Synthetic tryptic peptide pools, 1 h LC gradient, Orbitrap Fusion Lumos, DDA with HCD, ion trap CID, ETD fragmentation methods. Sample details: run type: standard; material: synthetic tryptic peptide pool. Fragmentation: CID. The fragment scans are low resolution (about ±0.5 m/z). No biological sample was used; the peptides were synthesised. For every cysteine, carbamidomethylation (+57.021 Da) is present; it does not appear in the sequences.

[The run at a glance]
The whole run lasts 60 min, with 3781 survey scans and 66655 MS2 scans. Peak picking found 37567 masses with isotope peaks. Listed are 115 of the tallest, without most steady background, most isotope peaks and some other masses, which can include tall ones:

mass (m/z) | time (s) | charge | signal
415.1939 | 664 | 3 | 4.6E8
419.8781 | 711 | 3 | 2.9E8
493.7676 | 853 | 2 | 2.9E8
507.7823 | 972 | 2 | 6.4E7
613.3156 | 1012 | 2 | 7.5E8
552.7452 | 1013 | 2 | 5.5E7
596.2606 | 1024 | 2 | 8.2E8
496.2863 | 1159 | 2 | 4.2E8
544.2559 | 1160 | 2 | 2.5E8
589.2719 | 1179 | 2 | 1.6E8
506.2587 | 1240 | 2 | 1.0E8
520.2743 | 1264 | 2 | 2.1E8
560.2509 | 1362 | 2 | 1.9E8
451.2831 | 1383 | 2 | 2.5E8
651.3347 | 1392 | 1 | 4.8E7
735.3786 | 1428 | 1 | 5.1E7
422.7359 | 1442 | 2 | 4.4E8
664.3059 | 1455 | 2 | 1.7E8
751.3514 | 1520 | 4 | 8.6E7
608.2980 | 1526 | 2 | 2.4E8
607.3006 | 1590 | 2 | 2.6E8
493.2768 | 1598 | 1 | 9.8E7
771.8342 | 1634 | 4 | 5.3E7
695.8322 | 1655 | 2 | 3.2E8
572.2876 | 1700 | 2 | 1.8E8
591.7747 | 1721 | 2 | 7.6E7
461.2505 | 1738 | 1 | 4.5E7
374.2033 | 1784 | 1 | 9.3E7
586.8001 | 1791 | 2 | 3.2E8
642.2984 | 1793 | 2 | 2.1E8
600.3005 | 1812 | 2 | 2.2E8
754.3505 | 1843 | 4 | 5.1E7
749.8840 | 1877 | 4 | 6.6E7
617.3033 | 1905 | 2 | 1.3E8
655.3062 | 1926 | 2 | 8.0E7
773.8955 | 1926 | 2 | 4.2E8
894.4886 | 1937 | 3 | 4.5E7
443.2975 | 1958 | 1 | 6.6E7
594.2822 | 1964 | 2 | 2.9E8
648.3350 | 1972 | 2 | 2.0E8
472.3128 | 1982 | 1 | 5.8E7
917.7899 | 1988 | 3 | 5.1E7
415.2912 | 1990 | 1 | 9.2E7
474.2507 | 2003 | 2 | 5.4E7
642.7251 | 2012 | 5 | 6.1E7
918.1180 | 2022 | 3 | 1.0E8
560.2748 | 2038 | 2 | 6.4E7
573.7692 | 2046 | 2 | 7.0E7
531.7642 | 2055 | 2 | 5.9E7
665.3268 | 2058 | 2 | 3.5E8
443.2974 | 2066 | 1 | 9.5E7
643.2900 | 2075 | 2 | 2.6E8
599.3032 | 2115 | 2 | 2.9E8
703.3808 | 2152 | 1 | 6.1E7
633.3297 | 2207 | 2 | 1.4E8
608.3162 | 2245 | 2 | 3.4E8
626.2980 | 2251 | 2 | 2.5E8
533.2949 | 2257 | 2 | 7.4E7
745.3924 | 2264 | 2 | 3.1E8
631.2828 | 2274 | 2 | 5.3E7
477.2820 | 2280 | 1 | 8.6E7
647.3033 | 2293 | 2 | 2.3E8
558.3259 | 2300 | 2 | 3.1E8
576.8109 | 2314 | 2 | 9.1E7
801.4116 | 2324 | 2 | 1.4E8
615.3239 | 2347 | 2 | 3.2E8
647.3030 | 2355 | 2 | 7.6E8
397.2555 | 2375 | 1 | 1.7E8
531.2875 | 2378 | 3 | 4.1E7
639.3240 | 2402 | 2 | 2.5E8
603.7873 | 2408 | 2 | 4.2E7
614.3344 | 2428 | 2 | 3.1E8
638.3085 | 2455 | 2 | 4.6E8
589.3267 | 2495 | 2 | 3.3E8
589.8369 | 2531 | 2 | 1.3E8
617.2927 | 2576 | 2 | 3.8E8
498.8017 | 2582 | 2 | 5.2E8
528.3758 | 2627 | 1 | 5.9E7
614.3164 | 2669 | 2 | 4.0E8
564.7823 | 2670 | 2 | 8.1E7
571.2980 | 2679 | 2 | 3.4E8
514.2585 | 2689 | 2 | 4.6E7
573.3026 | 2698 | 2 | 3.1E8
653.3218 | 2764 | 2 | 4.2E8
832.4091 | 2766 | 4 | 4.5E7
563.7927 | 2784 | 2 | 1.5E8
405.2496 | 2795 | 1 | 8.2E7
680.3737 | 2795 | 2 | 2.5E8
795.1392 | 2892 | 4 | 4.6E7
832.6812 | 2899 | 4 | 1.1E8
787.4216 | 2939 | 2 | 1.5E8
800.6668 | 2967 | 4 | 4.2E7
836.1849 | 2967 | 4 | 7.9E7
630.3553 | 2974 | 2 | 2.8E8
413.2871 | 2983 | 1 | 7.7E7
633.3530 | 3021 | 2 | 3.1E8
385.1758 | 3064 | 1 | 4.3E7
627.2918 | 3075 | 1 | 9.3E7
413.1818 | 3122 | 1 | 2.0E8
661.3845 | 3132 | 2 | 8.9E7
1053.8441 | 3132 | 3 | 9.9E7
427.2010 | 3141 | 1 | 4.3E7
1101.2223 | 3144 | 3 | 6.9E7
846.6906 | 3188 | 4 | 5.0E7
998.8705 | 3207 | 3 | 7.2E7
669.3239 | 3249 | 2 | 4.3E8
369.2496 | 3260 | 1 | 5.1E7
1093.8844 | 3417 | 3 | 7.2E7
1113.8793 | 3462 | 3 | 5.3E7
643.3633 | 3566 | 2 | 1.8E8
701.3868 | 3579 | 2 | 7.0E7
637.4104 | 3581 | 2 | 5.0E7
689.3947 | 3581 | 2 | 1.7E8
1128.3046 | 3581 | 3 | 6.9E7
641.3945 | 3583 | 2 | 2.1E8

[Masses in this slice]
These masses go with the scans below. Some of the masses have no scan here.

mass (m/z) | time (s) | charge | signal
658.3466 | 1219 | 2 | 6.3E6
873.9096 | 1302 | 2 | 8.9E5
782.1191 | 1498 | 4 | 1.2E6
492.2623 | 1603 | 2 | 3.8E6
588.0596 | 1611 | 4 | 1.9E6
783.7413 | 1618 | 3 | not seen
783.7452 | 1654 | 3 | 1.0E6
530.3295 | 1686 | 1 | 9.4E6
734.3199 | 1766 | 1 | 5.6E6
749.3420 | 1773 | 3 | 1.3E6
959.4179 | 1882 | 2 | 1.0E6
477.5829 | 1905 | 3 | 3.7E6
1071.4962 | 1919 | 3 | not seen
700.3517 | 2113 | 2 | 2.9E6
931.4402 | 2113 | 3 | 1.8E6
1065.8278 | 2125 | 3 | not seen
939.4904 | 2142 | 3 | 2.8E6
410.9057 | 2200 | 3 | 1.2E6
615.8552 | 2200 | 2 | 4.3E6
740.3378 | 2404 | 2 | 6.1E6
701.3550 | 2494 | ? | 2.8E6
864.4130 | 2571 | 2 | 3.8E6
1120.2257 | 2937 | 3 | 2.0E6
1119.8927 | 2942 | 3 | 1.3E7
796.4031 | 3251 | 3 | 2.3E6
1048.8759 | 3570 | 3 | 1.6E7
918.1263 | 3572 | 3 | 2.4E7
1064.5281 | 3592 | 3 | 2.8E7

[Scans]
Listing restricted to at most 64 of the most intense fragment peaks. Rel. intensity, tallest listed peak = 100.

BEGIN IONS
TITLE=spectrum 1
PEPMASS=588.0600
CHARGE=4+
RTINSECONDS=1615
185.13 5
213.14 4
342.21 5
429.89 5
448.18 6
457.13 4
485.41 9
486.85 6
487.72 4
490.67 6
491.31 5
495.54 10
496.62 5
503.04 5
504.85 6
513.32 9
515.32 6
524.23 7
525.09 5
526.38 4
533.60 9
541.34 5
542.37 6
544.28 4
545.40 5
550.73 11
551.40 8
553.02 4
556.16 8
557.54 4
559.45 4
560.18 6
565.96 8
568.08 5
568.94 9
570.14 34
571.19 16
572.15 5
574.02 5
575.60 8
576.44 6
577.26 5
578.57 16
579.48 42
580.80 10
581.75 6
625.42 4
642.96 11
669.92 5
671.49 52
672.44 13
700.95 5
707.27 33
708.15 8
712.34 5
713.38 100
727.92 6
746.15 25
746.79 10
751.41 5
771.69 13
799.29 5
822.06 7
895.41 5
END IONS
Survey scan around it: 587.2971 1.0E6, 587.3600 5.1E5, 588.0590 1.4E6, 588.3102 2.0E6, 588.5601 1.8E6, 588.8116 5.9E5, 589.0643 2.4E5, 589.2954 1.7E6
Best hit: IVEEHVTSLGLAQNPENQSRK
P(correct): 0.99
Ions assigned: 185.13 = a2, 213.14 = b2, 342.21 = b3, 533.60 = b10^2, 550.73 = y9^2, 580.80 = b11-18^2, 625.42 = b12^2, 642.96 = y11^2, 671.49 = y12^2, 707.27 = b6, 708.15 = b6 isotope, 713.38 = y19^3, 727.92 = y13^2, 746.79 = b14^2, 771.69 = y14^2, 822.06 = y15^2, 895.41 = b8

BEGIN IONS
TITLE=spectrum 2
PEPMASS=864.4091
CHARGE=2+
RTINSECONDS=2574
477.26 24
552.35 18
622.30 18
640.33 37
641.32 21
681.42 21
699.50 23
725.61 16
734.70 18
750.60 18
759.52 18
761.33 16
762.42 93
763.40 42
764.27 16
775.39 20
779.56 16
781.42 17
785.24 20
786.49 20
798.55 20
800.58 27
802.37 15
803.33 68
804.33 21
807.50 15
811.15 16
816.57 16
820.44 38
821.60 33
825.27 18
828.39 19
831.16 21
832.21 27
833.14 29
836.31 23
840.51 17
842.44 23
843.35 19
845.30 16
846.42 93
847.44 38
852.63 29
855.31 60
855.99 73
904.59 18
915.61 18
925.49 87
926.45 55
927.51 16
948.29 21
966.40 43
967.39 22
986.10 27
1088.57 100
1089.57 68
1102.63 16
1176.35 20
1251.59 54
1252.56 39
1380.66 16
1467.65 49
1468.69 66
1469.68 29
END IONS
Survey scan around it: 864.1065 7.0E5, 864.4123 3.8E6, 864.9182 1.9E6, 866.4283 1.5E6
Best hit: PYSEYYYPIYEIK
P(correct): 0.90
Ions assigned: 477.26 = b4, 552.35 = y4, 622.30 = b5-18, 640.33 = b5, 762.42 = y6, 763.40 = y6 isotope, 785.24 = b6-18, 803.33 = b6, 804.33 = b6 isotope, 855.31 = precursor-18^2, 925.49 = y7, 926.45 = y7 isotope, 948.29 = b7-18, 966.40 = b7, 967.39 = b7 isotope, 1088.57 = y8, 1089.57 = y8 isotope, 1251.59 = y9, 1252.56 = y9 isotope, 1380.66 = y10, 1467.65 = y11, 1468.69 = b11, 1469.68 = b11 isotope

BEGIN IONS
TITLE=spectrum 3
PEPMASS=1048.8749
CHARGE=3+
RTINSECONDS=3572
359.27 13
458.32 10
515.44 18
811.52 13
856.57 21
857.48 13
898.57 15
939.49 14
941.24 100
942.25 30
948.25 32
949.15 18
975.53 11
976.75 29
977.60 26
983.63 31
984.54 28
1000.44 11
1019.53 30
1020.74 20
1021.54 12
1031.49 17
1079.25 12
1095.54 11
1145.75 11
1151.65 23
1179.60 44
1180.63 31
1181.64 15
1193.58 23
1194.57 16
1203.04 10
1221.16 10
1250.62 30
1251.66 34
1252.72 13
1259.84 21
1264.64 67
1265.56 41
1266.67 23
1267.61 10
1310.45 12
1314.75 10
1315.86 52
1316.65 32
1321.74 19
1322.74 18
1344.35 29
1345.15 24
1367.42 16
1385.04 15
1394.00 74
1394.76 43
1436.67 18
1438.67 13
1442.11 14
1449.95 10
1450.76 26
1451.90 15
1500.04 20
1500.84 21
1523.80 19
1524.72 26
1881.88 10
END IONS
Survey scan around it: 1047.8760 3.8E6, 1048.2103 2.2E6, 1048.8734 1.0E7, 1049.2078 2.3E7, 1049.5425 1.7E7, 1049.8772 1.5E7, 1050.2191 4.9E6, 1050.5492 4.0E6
Best hit: IEEHFGPNAVAVPFLSDAACYDLLGVLVK
P(correct): 0.99
Ions assigned: 359.27 = y3, 458.32 = y4, 515.44 = y5, 811.52 = b15^2, 856.57 = y8, 857.48 = y8 isotope, 941.24 = y17^2, 948.25 = b18^2, 983.63 = b19^2, 1019.53 = y9, 1179.60 = y10, 1180.63 = y10 isotope, 1193.58 = b22-18^2, 1203.04 = b22^2, 1250.62 = y11, 1264.64 = b12, 1265.56 = b12 isotope, 1315.86 = b24^2, 1321.74 = y12, 1322.74 = y12 isotope, 1344.35 = b25^2, 1394.00 = b26^2, 1436.67 = y13, 1500.04 = b28^2, 1523.80 = y14

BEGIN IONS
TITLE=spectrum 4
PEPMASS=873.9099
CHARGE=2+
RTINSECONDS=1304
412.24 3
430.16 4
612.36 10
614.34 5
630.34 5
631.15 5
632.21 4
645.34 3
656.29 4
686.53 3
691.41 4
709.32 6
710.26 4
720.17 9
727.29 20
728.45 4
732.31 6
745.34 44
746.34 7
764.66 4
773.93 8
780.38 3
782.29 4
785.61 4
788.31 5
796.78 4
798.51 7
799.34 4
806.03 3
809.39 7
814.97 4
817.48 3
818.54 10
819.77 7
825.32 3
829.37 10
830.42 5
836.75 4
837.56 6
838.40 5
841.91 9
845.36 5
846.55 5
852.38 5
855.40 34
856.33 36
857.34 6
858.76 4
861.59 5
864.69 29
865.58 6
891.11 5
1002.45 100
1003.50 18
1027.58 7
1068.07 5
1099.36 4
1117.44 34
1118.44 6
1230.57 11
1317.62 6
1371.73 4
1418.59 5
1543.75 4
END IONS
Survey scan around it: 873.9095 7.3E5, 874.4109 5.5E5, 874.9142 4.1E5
Best hit: LSQTSLDPGQSQEGDGK
P(correct): 0.99
Ions assigned: 412.24 = b4-18, 430.16 = b4, 612.36 = b6-18, 630.34 = b6, 720.17 = y7, 727.29 = b7-18, 745.34 = b7, 746.34 = b7 isotope, 773.93 = y15^2, 817.48 = y16^2, 825.32 = b8-17, 864.69 = precursor-18^2, 1002.45 = y10, 1003.50 = y10 isotope, 1027.58 = b10, 1117.44 = y11, 1118.44 = y11 isotope, 1230.57 = y12, 1317.62 = y13, 1371.73 = b13, 1418.59 = y14, 1543.75 = b15

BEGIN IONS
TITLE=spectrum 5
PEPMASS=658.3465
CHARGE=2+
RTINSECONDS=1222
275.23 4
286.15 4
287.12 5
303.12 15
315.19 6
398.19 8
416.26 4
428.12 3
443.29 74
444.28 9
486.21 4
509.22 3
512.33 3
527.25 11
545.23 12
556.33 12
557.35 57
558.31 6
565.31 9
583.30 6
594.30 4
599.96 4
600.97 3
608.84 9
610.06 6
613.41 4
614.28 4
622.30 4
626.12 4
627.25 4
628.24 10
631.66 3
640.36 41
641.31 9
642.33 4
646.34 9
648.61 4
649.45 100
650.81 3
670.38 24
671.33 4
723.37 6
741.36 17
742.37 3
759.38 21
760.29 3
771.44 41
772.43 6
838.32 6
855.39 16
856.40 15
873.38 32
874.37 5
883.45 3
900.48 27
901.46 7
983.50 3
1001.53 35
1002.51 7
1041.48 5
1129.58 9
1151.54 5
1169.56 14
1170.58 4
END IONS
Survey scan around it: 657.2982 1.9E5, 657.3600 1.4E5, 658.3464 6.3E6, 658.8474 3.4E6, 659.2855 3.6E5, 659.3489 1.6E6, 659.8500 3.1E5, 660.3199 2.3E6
Best hit: VSGATETLNPAQK
P(correct): 0.99
Ions assigned: 275.23 = y2, 287.12 = a4, 315.19 = b4, 398.19 = b5-18, 416.26 = b5, 443.29 = y4, 444.28 = y4 isotope, 527.25 = b6-18, 545.23 = b6, 556.33 = y11-18^2, 557.35 = y5, 558.31 = y5 isotope, 565.31 = y11^2, 608.84 = y12^2, 628.24 = b7-18, 646.34 = b7, 649.45 = precursor-18^2, 670.38 = y6, 671.33 = y6 isotope, 741.36 = b8-18, 742.37 = b8-18 isotope, 759.38 = b8, 760.29 = b8 isotope, 771.44 = y7, 772.43 = y7 isotope, 855.39 = b9-18, 873.38 = b9, 874.37 = b9 isotope, 883.45 = y8-17, 900.48 = y8, 901.46 = y8 isotope, 983.50 = y9-18, 1001.53 = y9, 1002.51 = y9 isotope, 1041.48 = b11, 1129.58 = y11, 1151.54 = b12-18, 1169.56 = b12, 1170.58 = b12 isotope

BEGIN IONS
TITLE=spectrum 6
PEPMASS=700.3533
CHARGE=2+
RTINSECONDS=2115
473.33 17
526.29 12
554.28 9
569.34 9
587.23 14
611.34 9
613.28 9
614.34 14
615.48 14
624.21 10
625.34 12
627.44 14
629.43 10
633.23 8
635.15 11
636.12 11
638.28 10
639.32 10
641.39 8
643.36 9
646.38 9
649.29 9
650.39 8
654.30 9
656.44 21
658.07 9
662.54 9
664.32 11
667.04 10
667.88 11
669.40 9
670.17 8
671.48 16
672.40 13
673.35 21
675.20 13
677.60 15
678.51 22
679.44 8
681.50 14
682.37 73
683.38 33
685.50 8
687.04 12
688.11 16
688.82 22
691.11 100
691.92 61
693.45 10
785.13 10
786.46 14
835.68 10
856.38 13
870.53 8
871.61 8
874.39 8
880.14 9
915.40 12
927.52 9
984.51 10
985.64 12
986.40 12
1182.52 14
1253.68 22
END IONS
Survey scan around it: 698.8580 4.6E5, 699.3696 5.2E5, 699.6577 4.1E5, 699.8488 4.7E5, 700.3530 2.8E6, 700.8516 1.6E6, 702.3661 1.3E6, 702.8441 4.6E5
Best hit: AISAAAEIFHGNAQ
P(correct): 0.99
Ions assigned: 526.29 = y5, 614.34 = b7, 673.35 = y6, 691.11 = precursor-18^2, 786.46 = y7, 915.40 = y8, 1182.52 = b12, 1253.68 = b13

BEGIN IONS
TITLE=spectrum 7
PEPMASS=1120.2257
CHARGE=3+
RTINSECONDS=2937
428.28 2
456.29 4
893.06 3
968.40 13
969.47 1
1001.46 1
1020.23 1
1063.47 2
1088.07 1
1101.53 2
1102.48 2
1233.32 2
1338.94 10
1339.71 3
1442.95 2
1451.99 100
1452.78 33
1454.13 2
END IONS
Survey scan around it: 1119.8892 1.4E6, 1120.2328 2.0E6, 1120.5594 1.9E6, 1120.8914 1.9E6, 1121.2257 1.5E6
Best hit: VAEGVPEPNPELQFICADCGVSFPQLSRLK selected as M+1
P(correct): 0.60
Ions assigned: 456.29 = b5, 893.06 = y23^3, 968.40 = y25^3, 1102.48 = b11-17, 1338.94 = y23^2, 1451.99 = y25^2

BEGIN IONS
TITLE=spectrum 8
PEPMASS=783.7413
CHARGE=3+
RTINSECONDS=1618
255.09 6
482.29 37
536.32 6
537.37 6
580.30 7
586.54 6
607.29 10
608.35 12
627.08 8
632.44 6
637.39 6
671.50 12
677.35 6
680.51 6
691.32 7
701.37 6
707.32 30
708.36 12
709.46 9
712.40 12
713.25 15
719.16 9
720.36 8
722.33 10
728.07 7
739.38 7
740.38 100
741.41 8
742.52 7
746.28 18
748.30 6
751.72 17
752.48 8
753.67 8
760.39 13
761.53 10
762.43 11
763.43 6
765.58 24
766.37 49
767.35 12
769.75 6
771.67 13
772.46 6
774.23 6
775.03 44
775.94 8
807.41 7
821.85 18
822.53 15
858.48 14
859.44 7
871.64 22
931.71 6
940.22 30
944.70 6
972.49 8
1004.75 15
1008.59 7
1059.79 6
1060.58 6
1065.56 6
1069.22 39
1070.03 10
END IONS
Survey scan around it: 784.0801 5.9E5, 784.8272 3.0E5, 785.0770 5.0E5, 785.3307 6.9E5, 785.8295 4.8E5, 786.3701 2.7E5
Same neutral mass as scan 1, in a different charge state and at about the same time. Recurring here: scan 1's b6, y12^2, y13^2, y14^2, y15^2 and y19^3.
Best hit: IVEEHVTSLGLAQNPENQSRK
P(correct): 0.99
Ions assigned: 586.54 = y10^2, 608.35 = b5, 632.44 = y5, 671.50 = y12^2, 707.32 = b6, 708.36 = b6 isotope, 713.25 = y19^3, 719.16 = y13-18^2, 728.07 = y13^2, 746.28 = y20^3 or b14^2, 762.43 = y14-18^2, 771.67 = y14^2, 821.85 = y15^2, 858.48 = y7, 871.64 = y16^2, 940.22 = y17^2, 972.49 = y8, 1004.75 = y18^2, 1008.59 = b9, 1065.56 = b10, 1069.22 = y19^2

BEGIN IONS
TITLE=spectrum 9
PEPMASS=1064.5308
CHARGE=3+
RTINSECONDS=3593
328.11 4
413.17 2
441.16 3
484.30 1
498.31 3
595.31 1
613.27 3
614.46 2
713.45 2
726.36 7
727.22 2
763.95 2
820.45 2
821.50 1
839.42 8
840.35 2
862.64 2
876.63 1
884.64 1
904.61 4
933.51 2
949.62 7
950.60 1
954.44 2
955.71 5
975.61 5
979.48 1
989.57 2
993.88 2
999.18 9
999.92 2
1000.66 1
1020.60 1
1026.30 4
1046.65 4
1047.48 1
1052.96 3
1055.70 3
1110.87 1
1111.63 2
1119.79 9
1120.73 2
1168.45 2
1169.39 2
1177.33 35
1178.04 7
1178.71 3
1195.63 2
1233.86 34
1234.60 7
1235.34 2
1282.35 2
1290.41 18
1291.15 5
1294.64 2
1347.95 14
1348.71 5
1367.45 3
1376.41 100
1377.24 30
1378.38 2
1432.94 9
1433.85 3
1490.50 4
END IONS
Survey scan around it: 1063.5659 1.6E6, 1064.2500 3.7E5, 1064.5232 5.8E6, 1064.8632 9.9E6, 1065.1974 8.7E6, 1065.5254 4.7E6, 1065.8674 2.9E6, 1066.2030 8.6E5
Best hit: DPDIGDLLDQLVEEITGSLSGPAKDFYQR
P(correct): 0.99
Ions assigned: 328.11 = b3, 413.17 = a4, 441.16 = b4, 498.31 = b5, 713.45 = y13^2, 726.36 = b7, 727.22 = b7 isotope, 763.95 = y14^2, 820.45 = y15^2, 954.44 = b9, 999.18 = y18^2, 1026.30 = y28^3, 1046.65 = y19-18^2, 1055.70 = y19^2, 1119.79 = y20^2, 1177.33 = y21^2, 1233.86 = y22^2, 1290.41 = y23^2 or b25^2, 1347.95 = y24^2, 1376.41 = y25^2, 1432.94 = y26^2, 1490.50 = y27^2

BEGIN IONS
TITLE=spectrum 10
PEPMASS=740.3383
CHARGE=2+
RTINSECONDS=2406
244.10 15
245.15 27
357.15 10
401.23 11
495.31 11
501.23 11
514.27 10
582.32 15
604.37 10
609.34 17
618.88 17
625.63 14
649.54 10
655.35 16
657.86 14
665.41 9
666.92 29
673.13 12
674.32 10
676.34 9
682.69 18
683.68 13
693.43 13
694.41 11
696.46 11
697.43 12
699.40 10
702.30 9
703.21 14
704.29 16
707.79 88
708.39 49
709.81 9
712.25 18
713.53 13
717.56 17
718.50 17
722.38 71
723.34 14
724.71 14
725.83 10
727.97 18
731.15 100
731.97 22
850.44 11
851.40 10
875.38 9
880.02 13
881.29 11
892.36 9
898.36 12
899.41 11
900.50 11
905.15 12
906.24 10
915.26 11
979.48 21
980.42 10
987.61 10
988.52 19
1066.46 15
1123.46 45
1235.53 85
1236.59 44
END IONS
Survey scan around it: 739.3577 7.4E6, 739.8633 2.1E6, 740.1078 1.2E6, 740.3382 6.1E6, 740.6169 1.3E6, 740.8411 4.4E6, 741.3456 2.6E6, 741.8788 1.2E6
Best hit: DQLGSSFYSHLPE
P(correct): 0.99
Ions assigned: 244.10 = b2, 245.15 = y2, 357.15 = b3, 495.31 = y4, 501.23 = b5, 582.32 = y5, 731.15 = precursor-18^2, 881.29 = b8-17, 892.36 = y7, 898.36 = b8, 979.48 = y8, 980.42 = y8 isotope, 1066.46 = y9, 1123.46 = y10, 1235.53 = b11, 1236.59 = y11

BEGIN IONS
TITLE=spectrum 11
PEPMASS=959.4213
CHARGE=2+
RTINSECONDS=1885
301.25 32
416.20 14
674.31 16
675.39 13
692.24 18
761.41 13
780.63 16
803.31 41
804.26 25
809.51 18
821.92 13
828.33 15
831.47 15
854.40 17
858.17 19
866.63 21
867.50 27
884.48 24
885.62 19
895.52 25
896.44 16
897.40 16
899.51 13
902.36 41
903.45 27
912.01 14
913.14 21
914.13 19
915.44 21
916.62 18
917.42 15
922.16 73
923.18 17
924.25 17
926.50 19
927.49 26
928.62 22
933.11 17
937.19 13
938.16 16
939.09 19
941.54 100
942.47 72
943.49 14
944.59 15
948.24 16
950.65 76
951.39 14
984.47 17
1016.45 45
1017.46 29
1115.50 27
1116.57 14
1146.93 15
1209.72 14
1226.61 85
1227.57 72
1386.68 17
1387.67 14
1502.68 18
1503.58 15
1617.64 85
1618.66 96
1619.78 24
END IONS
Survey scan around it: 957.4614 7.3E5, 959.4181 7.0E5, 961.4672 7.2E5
Best hit: VSEDTCPLNVHSYDPQG
P(correct): 0.99
Ions assigned: 301.25 = y3, 416.20 = y4, 674.31 = b6-18, 692.24 = b6, 761.41 = a7, 803.31 = y7, 804.26 = y7 isotope, 809.51 = b14^2, 866.63 = y15^2, 884.48 = y8-18 or b8-18, 902.36 = y8, 903.45 = y8 isotope, 922.16 = b16^2, 950.65 = precursor-18^2, 1016.45 = y9, 1017.46 = y9 isotope, 1115.50 = b10, 1116.57 = b10 isotope, 1226.61 = y11, 1227.57 = y11 isotope, 1386.68 = y12, 1387.67 = y12 isotope, 1502.68 = b13, 1503.58 = b13 isotope, 1617.64 = b14, 1618.66 = b14 isotope

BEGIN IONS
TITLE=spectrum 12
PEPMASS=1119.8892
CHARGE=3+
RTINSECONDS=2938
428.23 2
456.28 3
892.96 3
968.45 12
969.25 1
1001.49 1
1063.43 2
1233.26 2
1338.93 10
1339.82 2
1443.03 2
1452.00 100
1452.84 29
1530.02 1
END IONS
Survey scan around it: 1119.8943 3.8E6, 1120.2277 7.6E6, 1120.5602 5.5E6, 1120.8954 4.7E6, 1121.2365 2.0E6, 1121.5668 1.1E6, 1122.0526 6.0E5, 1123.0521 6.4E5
Best hit: VAEGVPEPNPELQFICADCGVSFPQLSRLK
P(correct): 0.60
Ions assigned: 456.28 = b5, 892.96 = y23^3, 968.45 = y25^3, 1233.26 = y21^2, 1338.93 = y23^2, 1452.00 = y25^2

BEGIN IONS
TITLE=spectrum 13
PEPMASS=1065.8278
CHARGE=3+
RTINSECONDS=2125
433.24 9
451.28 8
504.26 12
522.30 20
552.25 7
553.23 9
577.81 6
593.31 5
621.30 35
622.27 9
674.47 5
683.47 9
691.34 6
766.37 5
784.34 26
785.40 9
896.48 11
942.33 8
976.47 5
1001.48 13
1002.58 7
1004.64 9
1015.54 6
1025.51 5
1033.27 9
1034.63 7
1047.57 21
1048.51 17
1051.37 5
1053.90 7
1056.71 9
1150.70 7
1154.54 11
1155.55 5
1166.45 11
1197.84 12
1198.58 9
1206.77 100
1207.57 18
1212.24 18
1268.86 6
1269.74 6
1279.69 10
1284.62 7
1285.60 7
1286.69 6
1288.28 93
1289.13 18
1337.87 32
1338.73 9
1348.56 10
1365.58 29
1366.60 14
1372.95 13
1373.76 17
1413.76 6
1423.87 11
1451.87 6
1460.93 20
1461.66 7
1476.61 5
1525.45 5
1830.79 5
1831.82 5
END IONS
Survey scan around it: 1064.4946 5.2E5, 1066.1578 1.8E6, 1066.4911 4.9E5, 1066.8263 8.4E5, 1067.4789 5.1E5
Best hit: (-17.03)-QTHTAVYPSLNSSSVFQPNPDNHSVNDEK
P(correct): 0.90
Ions assigned: 433.24 = b4-18, 451.28 = b4, 504.26 = b5-18, 522.30 = b5, 577.81 = y10^2, 593.31 = a6, 621.30 = b6, 622.27 = b6 isotope, 683.47 = y12^2, 691.34 = y6, 766.37 = b7-18, 784.34 = b7, 785.40 = b7 isotope, 942.33 = y8, 1154.54 = y10, 1155.55 = y10 isotope, 1206.77 = y22^2, 1288.28 = y23^2, 1337.87 = y24^2, 1348.56 = y12-17, 1365.58 = y12, 1366.60 = y12 isotope, 1372.95 = y25^2, 1423.87 = y26^2, 1451.87 = b27-18^2, 1460.93 = b27^2, 1476.61 = y13-17, 1525.45 = b28^2, 1830.79 = b17, 1831.82 = b17 isotope

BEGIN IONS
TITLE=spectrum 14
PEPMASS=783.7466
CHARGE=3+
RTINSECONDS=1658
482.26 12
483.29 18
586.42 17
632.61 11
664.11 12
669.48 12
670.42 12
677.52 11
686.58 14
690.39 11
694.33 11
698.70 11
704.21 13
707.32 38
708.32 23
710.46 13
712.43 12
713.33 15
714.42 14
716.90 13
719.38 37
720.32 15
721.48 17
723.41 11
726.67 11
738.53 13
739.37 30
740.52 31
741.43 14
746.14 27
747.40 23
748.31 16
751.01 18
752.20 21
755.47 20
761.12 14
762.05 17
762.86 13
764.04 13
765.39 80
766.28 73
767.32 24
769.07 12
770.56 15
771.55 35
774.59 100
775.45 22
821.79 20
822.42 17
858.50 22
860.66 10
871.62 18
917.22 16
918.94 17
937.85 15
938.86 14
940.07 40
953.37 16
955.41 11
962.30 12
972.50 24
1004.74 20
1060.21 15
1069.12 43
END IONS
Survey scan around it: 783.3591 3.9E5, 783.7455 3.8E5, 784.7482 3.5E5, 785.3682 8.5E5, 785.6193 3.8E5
The same precursor as scan 8. Recurring here: scan 8's y7, y8, y10^2, y14^2, y16^2, y17^2, y18^2 and y19^2.
Best hit: IVEEHVTSLGLAQNPENQSRK
P(correct): 0.99
Ions assigned: 586.42 = y10^2, 707.32 = b6, 771.55 = y14^2, 858.50 = y7, 871.62 = y16^2, 940.07 = y17^2, 972.50 = y8, 1004.74 = y18^2, 1069.12 = y19^2

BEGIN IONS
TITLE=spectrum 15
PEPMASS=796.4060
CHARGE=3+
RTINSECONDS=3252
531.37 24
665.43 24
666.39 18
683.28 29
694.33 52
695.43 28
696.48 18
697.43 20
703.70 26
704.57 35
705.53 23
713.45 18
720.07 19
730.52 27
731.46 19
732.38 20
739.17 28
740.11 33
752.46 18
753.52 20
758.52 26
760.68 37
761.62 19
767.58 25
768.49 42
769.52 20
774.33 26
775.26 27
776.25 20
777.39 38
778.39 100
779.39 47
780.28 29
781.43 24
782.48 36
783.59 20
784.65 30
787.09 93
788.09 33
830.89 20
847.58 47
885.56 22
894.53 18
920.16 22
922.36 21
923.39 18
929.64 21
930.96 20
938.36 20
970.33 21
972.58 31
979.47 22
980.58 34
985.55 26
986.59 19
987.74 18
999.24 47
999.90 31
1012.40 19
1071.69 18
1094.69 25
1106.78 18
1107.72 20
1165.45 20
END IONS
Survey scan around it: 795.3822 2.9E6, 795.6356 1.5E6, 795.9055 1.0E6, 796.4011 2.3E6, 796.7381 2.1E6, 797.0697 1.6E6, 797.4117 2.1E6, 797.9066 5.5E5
Best hit: FVVFDKTQSAVADWVYNELR
P(correct): 0.85
Ions assigned: 531.37 = y4, 694.33 = y5, 695.43 = y5 isotope, 847.58 = b15^2, 979.47 = y7, 1094.69 = y8, 1165.45 = y9

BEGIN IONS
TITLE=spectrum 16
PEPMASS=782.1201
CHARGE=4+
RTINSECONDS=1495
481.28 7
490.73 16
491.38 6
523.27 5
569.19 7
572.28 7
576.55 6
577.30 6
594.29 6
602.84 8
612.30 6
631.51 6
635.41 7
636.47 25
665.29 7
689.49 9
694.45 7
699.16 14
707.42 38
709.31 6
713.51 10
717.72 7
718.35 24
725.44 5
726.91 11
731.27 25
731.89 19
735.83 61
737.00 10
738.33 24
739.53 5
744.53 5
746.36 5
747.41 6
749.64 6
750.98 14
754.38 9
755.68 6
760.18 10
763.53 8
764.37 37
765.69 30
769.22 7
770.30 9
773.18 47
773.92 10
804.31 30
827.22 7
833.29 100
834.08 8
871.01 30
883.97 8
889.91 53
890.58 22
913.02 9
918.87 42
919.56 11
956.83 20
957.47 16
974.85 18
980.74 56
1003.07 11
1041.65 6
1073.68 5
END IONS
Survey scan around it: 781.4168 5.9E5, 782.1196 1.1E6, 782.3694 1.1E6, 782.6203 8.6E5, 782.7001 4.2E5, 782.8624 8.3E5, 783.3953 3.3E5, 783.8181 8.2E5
Best hit: SVANSGLSDSLTTSTPRPSN(+0.98)GDSPSHPYHR
P(correct): 0.60
Close rivals: SVAN(+0.98)SGLSDSLTTSTPRPSNGDSPSHPYHR (prob. 0.20); SVANSGLSDSLTTSTPRPSNGDSPSHPYHR selected as M+1 (prob. 0.05)
Ions assigned (best match): 490.73 = y8^2, 572.28 = y4, 612.30 = b7-17, 699.16 = y19^3 or b8-17, 709.31 = y5, 750.98 = b16-18^2, 765.69 = y21^3, 804.31 = y22^3 or y14^2, 833.29 = y23^3, 871.01 = y24^3, 889.91 = y25^3, 918.87 = y26^3, 980.74 = y28^3 or y8, 1073.68 = b22^2

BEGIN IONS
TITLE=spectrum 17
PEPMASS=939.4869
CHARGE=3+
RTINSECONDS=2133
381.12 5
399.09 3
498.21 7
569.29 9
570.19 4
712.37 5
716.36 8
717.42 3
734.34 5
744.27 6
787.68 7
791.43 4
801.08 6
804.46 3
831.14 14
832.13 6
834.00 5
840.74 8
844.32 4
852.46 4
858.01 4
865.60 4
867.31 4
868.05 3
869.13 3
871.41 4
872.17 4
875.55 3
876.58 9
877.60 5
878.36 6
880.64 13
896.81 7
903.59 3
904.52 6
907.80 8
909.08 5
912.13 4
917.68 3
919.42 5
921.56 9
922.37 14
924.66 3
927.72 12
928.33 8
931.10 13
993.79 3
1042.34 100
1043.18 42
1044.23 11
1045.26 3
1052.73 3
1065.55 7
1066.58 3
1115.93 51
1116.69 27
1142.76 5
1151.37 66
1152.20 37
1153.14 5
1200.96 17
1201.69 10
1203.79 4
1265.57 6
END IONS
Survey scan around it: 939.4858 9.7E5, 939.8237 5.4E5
Best hit: EGTEVAFPLLVSHRSQPQQPSQPQR
P(correct): 0.99
Ions assigned: 498.21 = b5-18, 569.29 = b6-18, 570.19 = b6-18 isotope, 712.37 = y6, 716.36 = b7-18, 717.42 = b7-18 isotope, 734.34 = b7, 831.14 = y14^2, 876.58 = b16^2, 880.64 = y15^2, 928.33 = y16-18^2 or y16-17^2, 1042.34 = y18^2, 1065.55 = y9, 1066.58 = y9 isotope, 1115.93 = y19^2, 1151.37 = y20^2, 1200.96 = y21^2

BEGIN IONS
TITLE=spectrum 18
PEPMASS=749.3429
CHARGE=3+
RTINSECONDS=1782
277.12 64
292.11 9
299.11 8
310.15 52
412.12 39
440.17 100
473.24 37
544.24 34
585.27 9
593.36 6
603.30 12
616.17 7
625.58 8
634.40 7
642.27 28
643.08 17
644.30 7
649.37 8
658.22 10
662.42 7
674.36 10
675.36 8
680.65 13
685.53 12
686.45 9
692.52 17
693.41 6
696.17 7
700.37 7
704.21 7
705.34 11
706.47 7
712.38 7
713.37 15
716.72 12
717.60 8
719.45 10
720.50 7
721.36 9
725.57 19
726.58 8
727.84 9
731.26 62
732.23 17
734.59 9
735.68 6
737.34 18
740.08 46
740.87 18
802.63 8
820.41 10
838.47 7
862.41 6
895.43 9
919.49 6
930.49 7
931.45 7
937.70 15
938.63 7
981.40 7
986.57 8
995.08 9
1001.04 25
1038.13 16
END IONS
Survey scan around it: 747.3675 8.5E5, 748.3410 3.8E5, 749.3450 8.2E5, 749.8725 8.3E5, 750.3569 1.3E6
Best hit: PCQANASFSPPNIYNHSDAR
P(correct): 0.99
Ions assigned: 440.17 = b4-17, 585.27 = y5, 642.27 = b6 or y11^2, 838.47 = y15^2, 862.41 = y7, 895.43 = y16^2, 995.08 = y18^2, 1001.04 = b18^2

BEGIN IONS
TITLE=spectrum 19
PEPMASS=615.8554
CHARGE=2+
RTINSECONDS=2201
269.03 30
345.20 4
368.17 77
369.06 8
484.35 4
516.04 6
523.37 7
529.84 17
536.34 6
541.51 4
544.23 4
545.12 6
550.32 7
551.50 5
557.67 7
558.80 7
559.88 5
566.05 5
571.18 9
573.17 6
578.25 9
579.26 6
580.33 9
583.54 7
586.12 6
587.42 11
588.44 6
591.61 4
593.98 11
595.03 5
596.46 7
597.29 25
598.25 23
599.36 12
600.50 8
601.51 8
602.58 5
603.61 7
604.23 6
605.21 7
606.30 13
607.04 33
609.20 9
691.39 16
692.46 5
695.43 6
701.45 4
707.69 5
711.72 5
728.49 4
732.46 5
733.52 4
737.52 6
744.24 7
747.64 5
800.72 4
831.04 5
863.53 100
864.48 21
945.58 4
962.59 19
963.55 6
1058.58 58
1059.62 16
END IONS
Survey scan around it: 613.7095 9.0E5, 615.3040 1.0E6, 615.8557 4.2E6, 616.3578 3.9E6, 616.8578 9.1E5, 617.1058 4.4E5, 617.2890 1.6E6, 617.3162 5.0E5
Best hit: MHVPAPKLALPG
P(correct): 0.99
Ions assigned: 269.03 = b2, 368.17 = b3, 369.06 = b3 isotope, 529.84 = b10^2, 536.34 = b5, 550.32 = y11^2, 578.25 = b11^2, 580.33 = y6-18, 607.04 = precursor-18^2, 695.43 = y7, 863.53 = y9, 864.48 = y9 isotope, 962.59 = y10, 963.55 = y10 isotope, 1058.58 = b10, 1059.62 = b10 isotope

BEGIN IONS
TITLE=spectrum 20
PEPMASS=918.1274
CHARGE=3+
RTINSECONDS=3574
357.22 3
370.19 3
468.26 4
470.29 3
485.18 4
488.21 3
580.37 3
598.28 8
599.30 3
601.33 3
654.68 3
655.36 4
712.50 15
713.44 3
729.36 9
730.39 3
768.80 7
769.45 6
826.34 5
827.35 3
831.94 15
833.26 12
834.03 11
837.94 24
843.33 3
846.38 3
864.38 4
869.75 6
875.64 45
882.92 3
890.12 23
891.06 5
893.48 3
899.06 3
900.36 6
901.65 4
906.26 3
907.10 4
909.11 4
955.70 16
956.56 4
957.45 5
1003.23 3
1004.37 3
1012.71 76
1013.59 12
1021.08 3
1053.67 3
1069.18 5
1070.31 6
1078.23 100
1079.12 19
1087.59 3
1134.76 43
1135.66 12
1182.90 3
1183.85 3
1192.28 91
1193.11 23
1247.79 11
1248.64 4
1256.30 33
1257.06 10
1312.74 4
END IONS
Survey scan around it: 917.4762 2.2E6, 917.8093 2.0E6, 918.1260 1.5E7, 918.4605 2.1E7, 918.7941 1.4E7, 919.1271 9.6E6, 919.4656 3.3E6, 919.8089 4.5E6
Best hit: GALQDLMNMLELDSSGHLDGPGGAILK
P(correct): 0.99
Ions assigned: 370.19 = b4, 468.26 = b5-17, 485.18 = b5, 580.37 = b6-18, 598.28 = b6, 599.30 = b6 isotope, 655.36 = y7, 712.50 = y8 or y15^2, 729.36 = b7, 730.39 = b7 isotope, 833.26 = y17^2, 837.94 = y24^3, 843.33 = b8, 875.64 = y25^3, 890.12 = y18^2, 907.10 = b17^2, 955.70 = y19^2, 957.45 = b9-17, 1012.71 = y20^2, 1021.08 = b19^2, 1078.23 = y21^2, 1087.59 = b10, 1134.76 = y12 or y22^2, 1192.28 = y23^2, 1256.30 = y24^2

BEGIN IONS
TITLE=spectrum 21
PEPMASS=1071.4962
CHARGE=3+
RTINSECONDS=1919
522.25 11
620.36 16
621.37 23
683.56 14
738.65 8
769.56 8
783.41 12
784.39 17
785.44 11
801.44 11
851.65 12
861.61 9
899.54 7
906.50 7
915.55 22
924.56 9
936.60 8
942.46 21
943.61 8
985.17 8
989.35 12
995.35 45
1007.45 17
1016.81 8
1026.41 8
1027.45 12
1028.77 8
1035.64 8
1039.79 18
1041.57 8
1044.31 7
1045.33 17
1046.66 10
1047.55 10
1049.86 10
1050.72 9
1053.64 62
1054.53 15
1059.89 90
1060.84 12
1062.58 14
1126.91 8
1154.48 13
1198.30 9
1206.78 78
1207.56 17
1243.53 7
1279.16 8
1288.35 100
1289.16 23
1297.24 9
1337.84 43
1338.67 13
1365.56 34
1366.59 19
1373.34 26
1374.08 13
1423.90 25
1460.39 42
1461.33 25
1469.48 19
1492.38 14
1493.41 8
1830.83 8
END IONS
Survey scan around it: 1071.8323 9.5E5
Compared with scan 13, this peptide measures about 17.01 Da heavier. The peaks in common include scan 13's y10, y12, y12^2, y22^2, y23^2, y24^2, y25^2 and y26^2. Shifted by that mass, divided by the ion's charge: scan 13's b7 to 801.44, b27^2 to 1469.48.
Best hit: QTHTAVYPSLNSSSVFQPNPDNHSVNDEK
P(correct): 0.90
Ions assigned: 522.25 = b5-17, 620.36 = b6-18, 621.37 = b6-17, 683.56 = y12^2, 783.41 = b7-18, 784.39 = b7-17, 785.44 = b7-17 isotope, 801.44 = b7, 851.65 = b16-18^2, 861.61 = y15-18^2, 915.55 = b17-18^2, 924.56 = b17^2, 942.46 = y8, 943.61 = y8 isotope, 995.35 = y27^3, 1154.48 = y10, 1206.78 = y22^2, 1279.16 = y23-18^2, 1288.35 = y23^2, 1337.84 = y24^2, 1365.56 = y12, 1366.59 = y12 isotope, 1373.34 = y25^2, 1423.90 = y26^2, 1460.39 = b27-18^2, 1469.48 = b27^2, 1492.38 = y27^2

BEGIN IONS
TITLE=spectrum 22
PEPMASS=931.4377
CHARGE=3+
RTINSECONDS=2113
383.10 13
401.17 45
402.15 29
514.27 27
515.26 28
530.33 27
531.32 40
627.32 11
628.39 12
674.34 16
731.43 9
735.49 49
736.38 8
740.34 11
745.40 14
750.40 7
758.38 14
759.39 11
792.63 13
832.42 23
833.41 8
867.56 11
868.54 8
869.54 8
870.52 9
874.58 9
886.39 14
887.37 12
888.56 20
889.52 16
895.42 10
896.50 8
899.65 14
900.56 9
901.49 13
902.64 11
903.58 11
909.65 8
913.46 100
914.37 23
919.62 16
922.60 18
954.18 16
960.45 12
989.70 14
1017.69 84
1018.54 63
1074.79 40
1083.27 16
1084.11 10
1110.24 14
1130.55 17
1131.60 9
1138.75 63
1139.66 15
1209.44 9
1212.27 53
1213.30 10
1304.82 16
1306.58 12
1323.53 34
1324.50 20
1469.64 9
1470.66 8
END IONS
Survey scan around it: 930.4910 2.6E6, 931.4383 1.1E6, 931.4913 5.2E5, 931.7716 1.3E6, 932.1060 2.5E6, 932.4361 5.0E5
Best hit: SPGQFGALGACYNPGGQLGGASAGAYHAR
P(correct): 0.99
Ions assigned: 383.10 = y3, 627.32 = b7-18, 674.34 = y6, 735.49 = y16^2, 740.34 = b8-18 or y23^3, 745.40 = y7, 758.38 = b8, 792.63 = y17^2, 832.42 = y8, 833.41 = y8 isotope, 886.39 = b10 or y9-17, 888.56 = b18^2, 903.58 = y9, 954.18 = y19^2, 960.45 = y10, 989.70 = y20^2, 1017.69 = y11 or y21^2, 1074.79 = y22^2, 1110.24 = y23^2, 1130.55 = y12, 1131.60 = y12 isotope, 1138.75 = y24^2, 1209.44 = b12, 1212.27 = y25^2, 1304.82 = y27^2, 1306.58 = b13-17, 1323.53 = b13, 1324.50 = b13 isotope, 1469.64 = y16, 1470.66 = y16 isotope

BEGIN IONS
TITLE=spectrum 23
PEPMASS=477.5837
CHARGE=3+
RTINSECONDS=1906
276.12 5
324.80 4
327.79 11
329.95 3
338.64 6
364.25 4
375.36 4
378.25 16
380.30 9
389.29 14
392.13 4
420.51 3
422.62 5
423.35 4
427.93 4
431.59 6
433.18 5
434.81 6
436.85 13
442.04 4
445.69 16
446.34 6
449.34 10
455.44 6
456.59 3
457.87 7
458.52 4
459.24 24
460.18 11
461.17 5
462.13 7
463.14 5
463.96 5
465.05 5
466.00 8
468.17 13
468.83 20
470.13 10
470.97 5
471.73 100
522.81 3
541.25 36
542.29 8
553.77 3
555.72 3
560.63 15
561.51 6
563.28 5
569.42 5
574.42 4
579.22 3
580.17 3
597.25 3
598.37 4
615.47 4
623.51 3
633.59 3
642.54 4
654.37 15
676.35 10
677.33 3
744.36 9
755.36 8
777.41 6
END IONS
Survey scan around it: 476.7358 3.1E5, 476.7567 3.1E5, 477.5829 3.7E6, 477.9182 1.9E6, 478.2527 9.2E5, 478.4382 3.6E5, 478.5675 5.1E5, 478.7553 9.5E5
Best hit: FKESALTLACYK
P(correct): 0.99
Ions assigned: 276.12 = b2, 327.79 = y5^2, 378.25 = y6^2, 380.30 = b7-18^2, 389.29 = b7^2, 436.85 = b8-18^2, 445.69 = b8^2, 470.13 = y3, 471.73 = precursor-18^3, 541.25 = y4, 542.29 = y4 isotope, 563.28 = b5, 654.37 = y5, 676.35 = b6, 677.33 = b6 isotope, 755.36 = y6, 777.41 = b7

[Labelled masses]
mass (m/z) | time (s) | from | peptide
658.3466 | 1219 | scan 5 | VSGATETLNPAQK
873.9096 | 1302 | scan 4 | LSQTSLDPGQSQEGDGK
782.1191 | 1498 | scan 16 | SVANSGLSDSLTTSTPRPSN(+0.98)GDSPSHPYHR (modification uncertain)
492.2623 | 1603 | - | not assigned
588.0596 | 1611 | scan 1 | IVEEHVTSLGLAQNPENQSRK
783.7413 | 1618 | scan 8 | IVEEHVTSLGLAQNPENQSRK
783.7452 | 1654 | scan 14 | IVEEHVTSLGLAQNPENQSRK
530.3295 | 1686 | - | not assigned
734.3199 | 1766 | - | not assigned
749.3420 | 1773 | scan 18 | PCQANASFSPPNIYNHSDAR
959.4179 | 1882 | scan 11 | VSEDTCPLNVHSYDPQG
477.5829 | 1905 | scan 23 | FKESALTLACYK
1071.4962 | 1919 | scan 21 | QTHTAVYPSLNSSSVFQPNPDNHSVNDEK
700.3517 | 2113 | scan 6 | AISAAAEIFHGNAQ
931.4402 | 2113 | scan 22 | SPGQFGALGACYNPGGQLGGASAGAYHAR
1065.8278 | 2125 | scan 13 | (-17.03)-QTHTAVYPSLNSSSVFQPNPDNHSVNDEK
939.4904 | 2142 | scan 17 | EGTEVAFPLLVSHRSQPQQPSQPQR
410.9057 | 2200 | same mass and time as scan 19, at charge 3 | MHVPAPKLALPG
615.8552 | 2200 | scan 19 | MHVPAPKLALPG
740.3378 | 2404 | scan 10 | DQLGSSFYSHLPE
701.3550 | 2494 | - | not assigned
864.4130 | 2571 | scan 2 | PYSEYYYPIYEIK
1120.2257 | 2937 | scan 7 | VAEGVPEPNPELQFICADCGVSFPQLSRLK selected as M+1 (uncertain)
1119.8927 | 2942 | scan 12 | VAEGVPEPNPELQFICADCGVSFPQLSRLK (uncertain)
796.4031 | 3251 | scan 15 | FVVFDKTQSAVADWVYNELR
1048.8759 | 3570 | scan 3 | IEEHFGPNAVAVPFLSDAACYDLLGVLVK
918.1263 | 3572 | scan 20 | GALQDLMNMLELDSSGHLDGPGGAILK
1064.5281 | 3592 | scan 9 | DPDIGDLLDQLVEEITGSLSGPAKDFYQR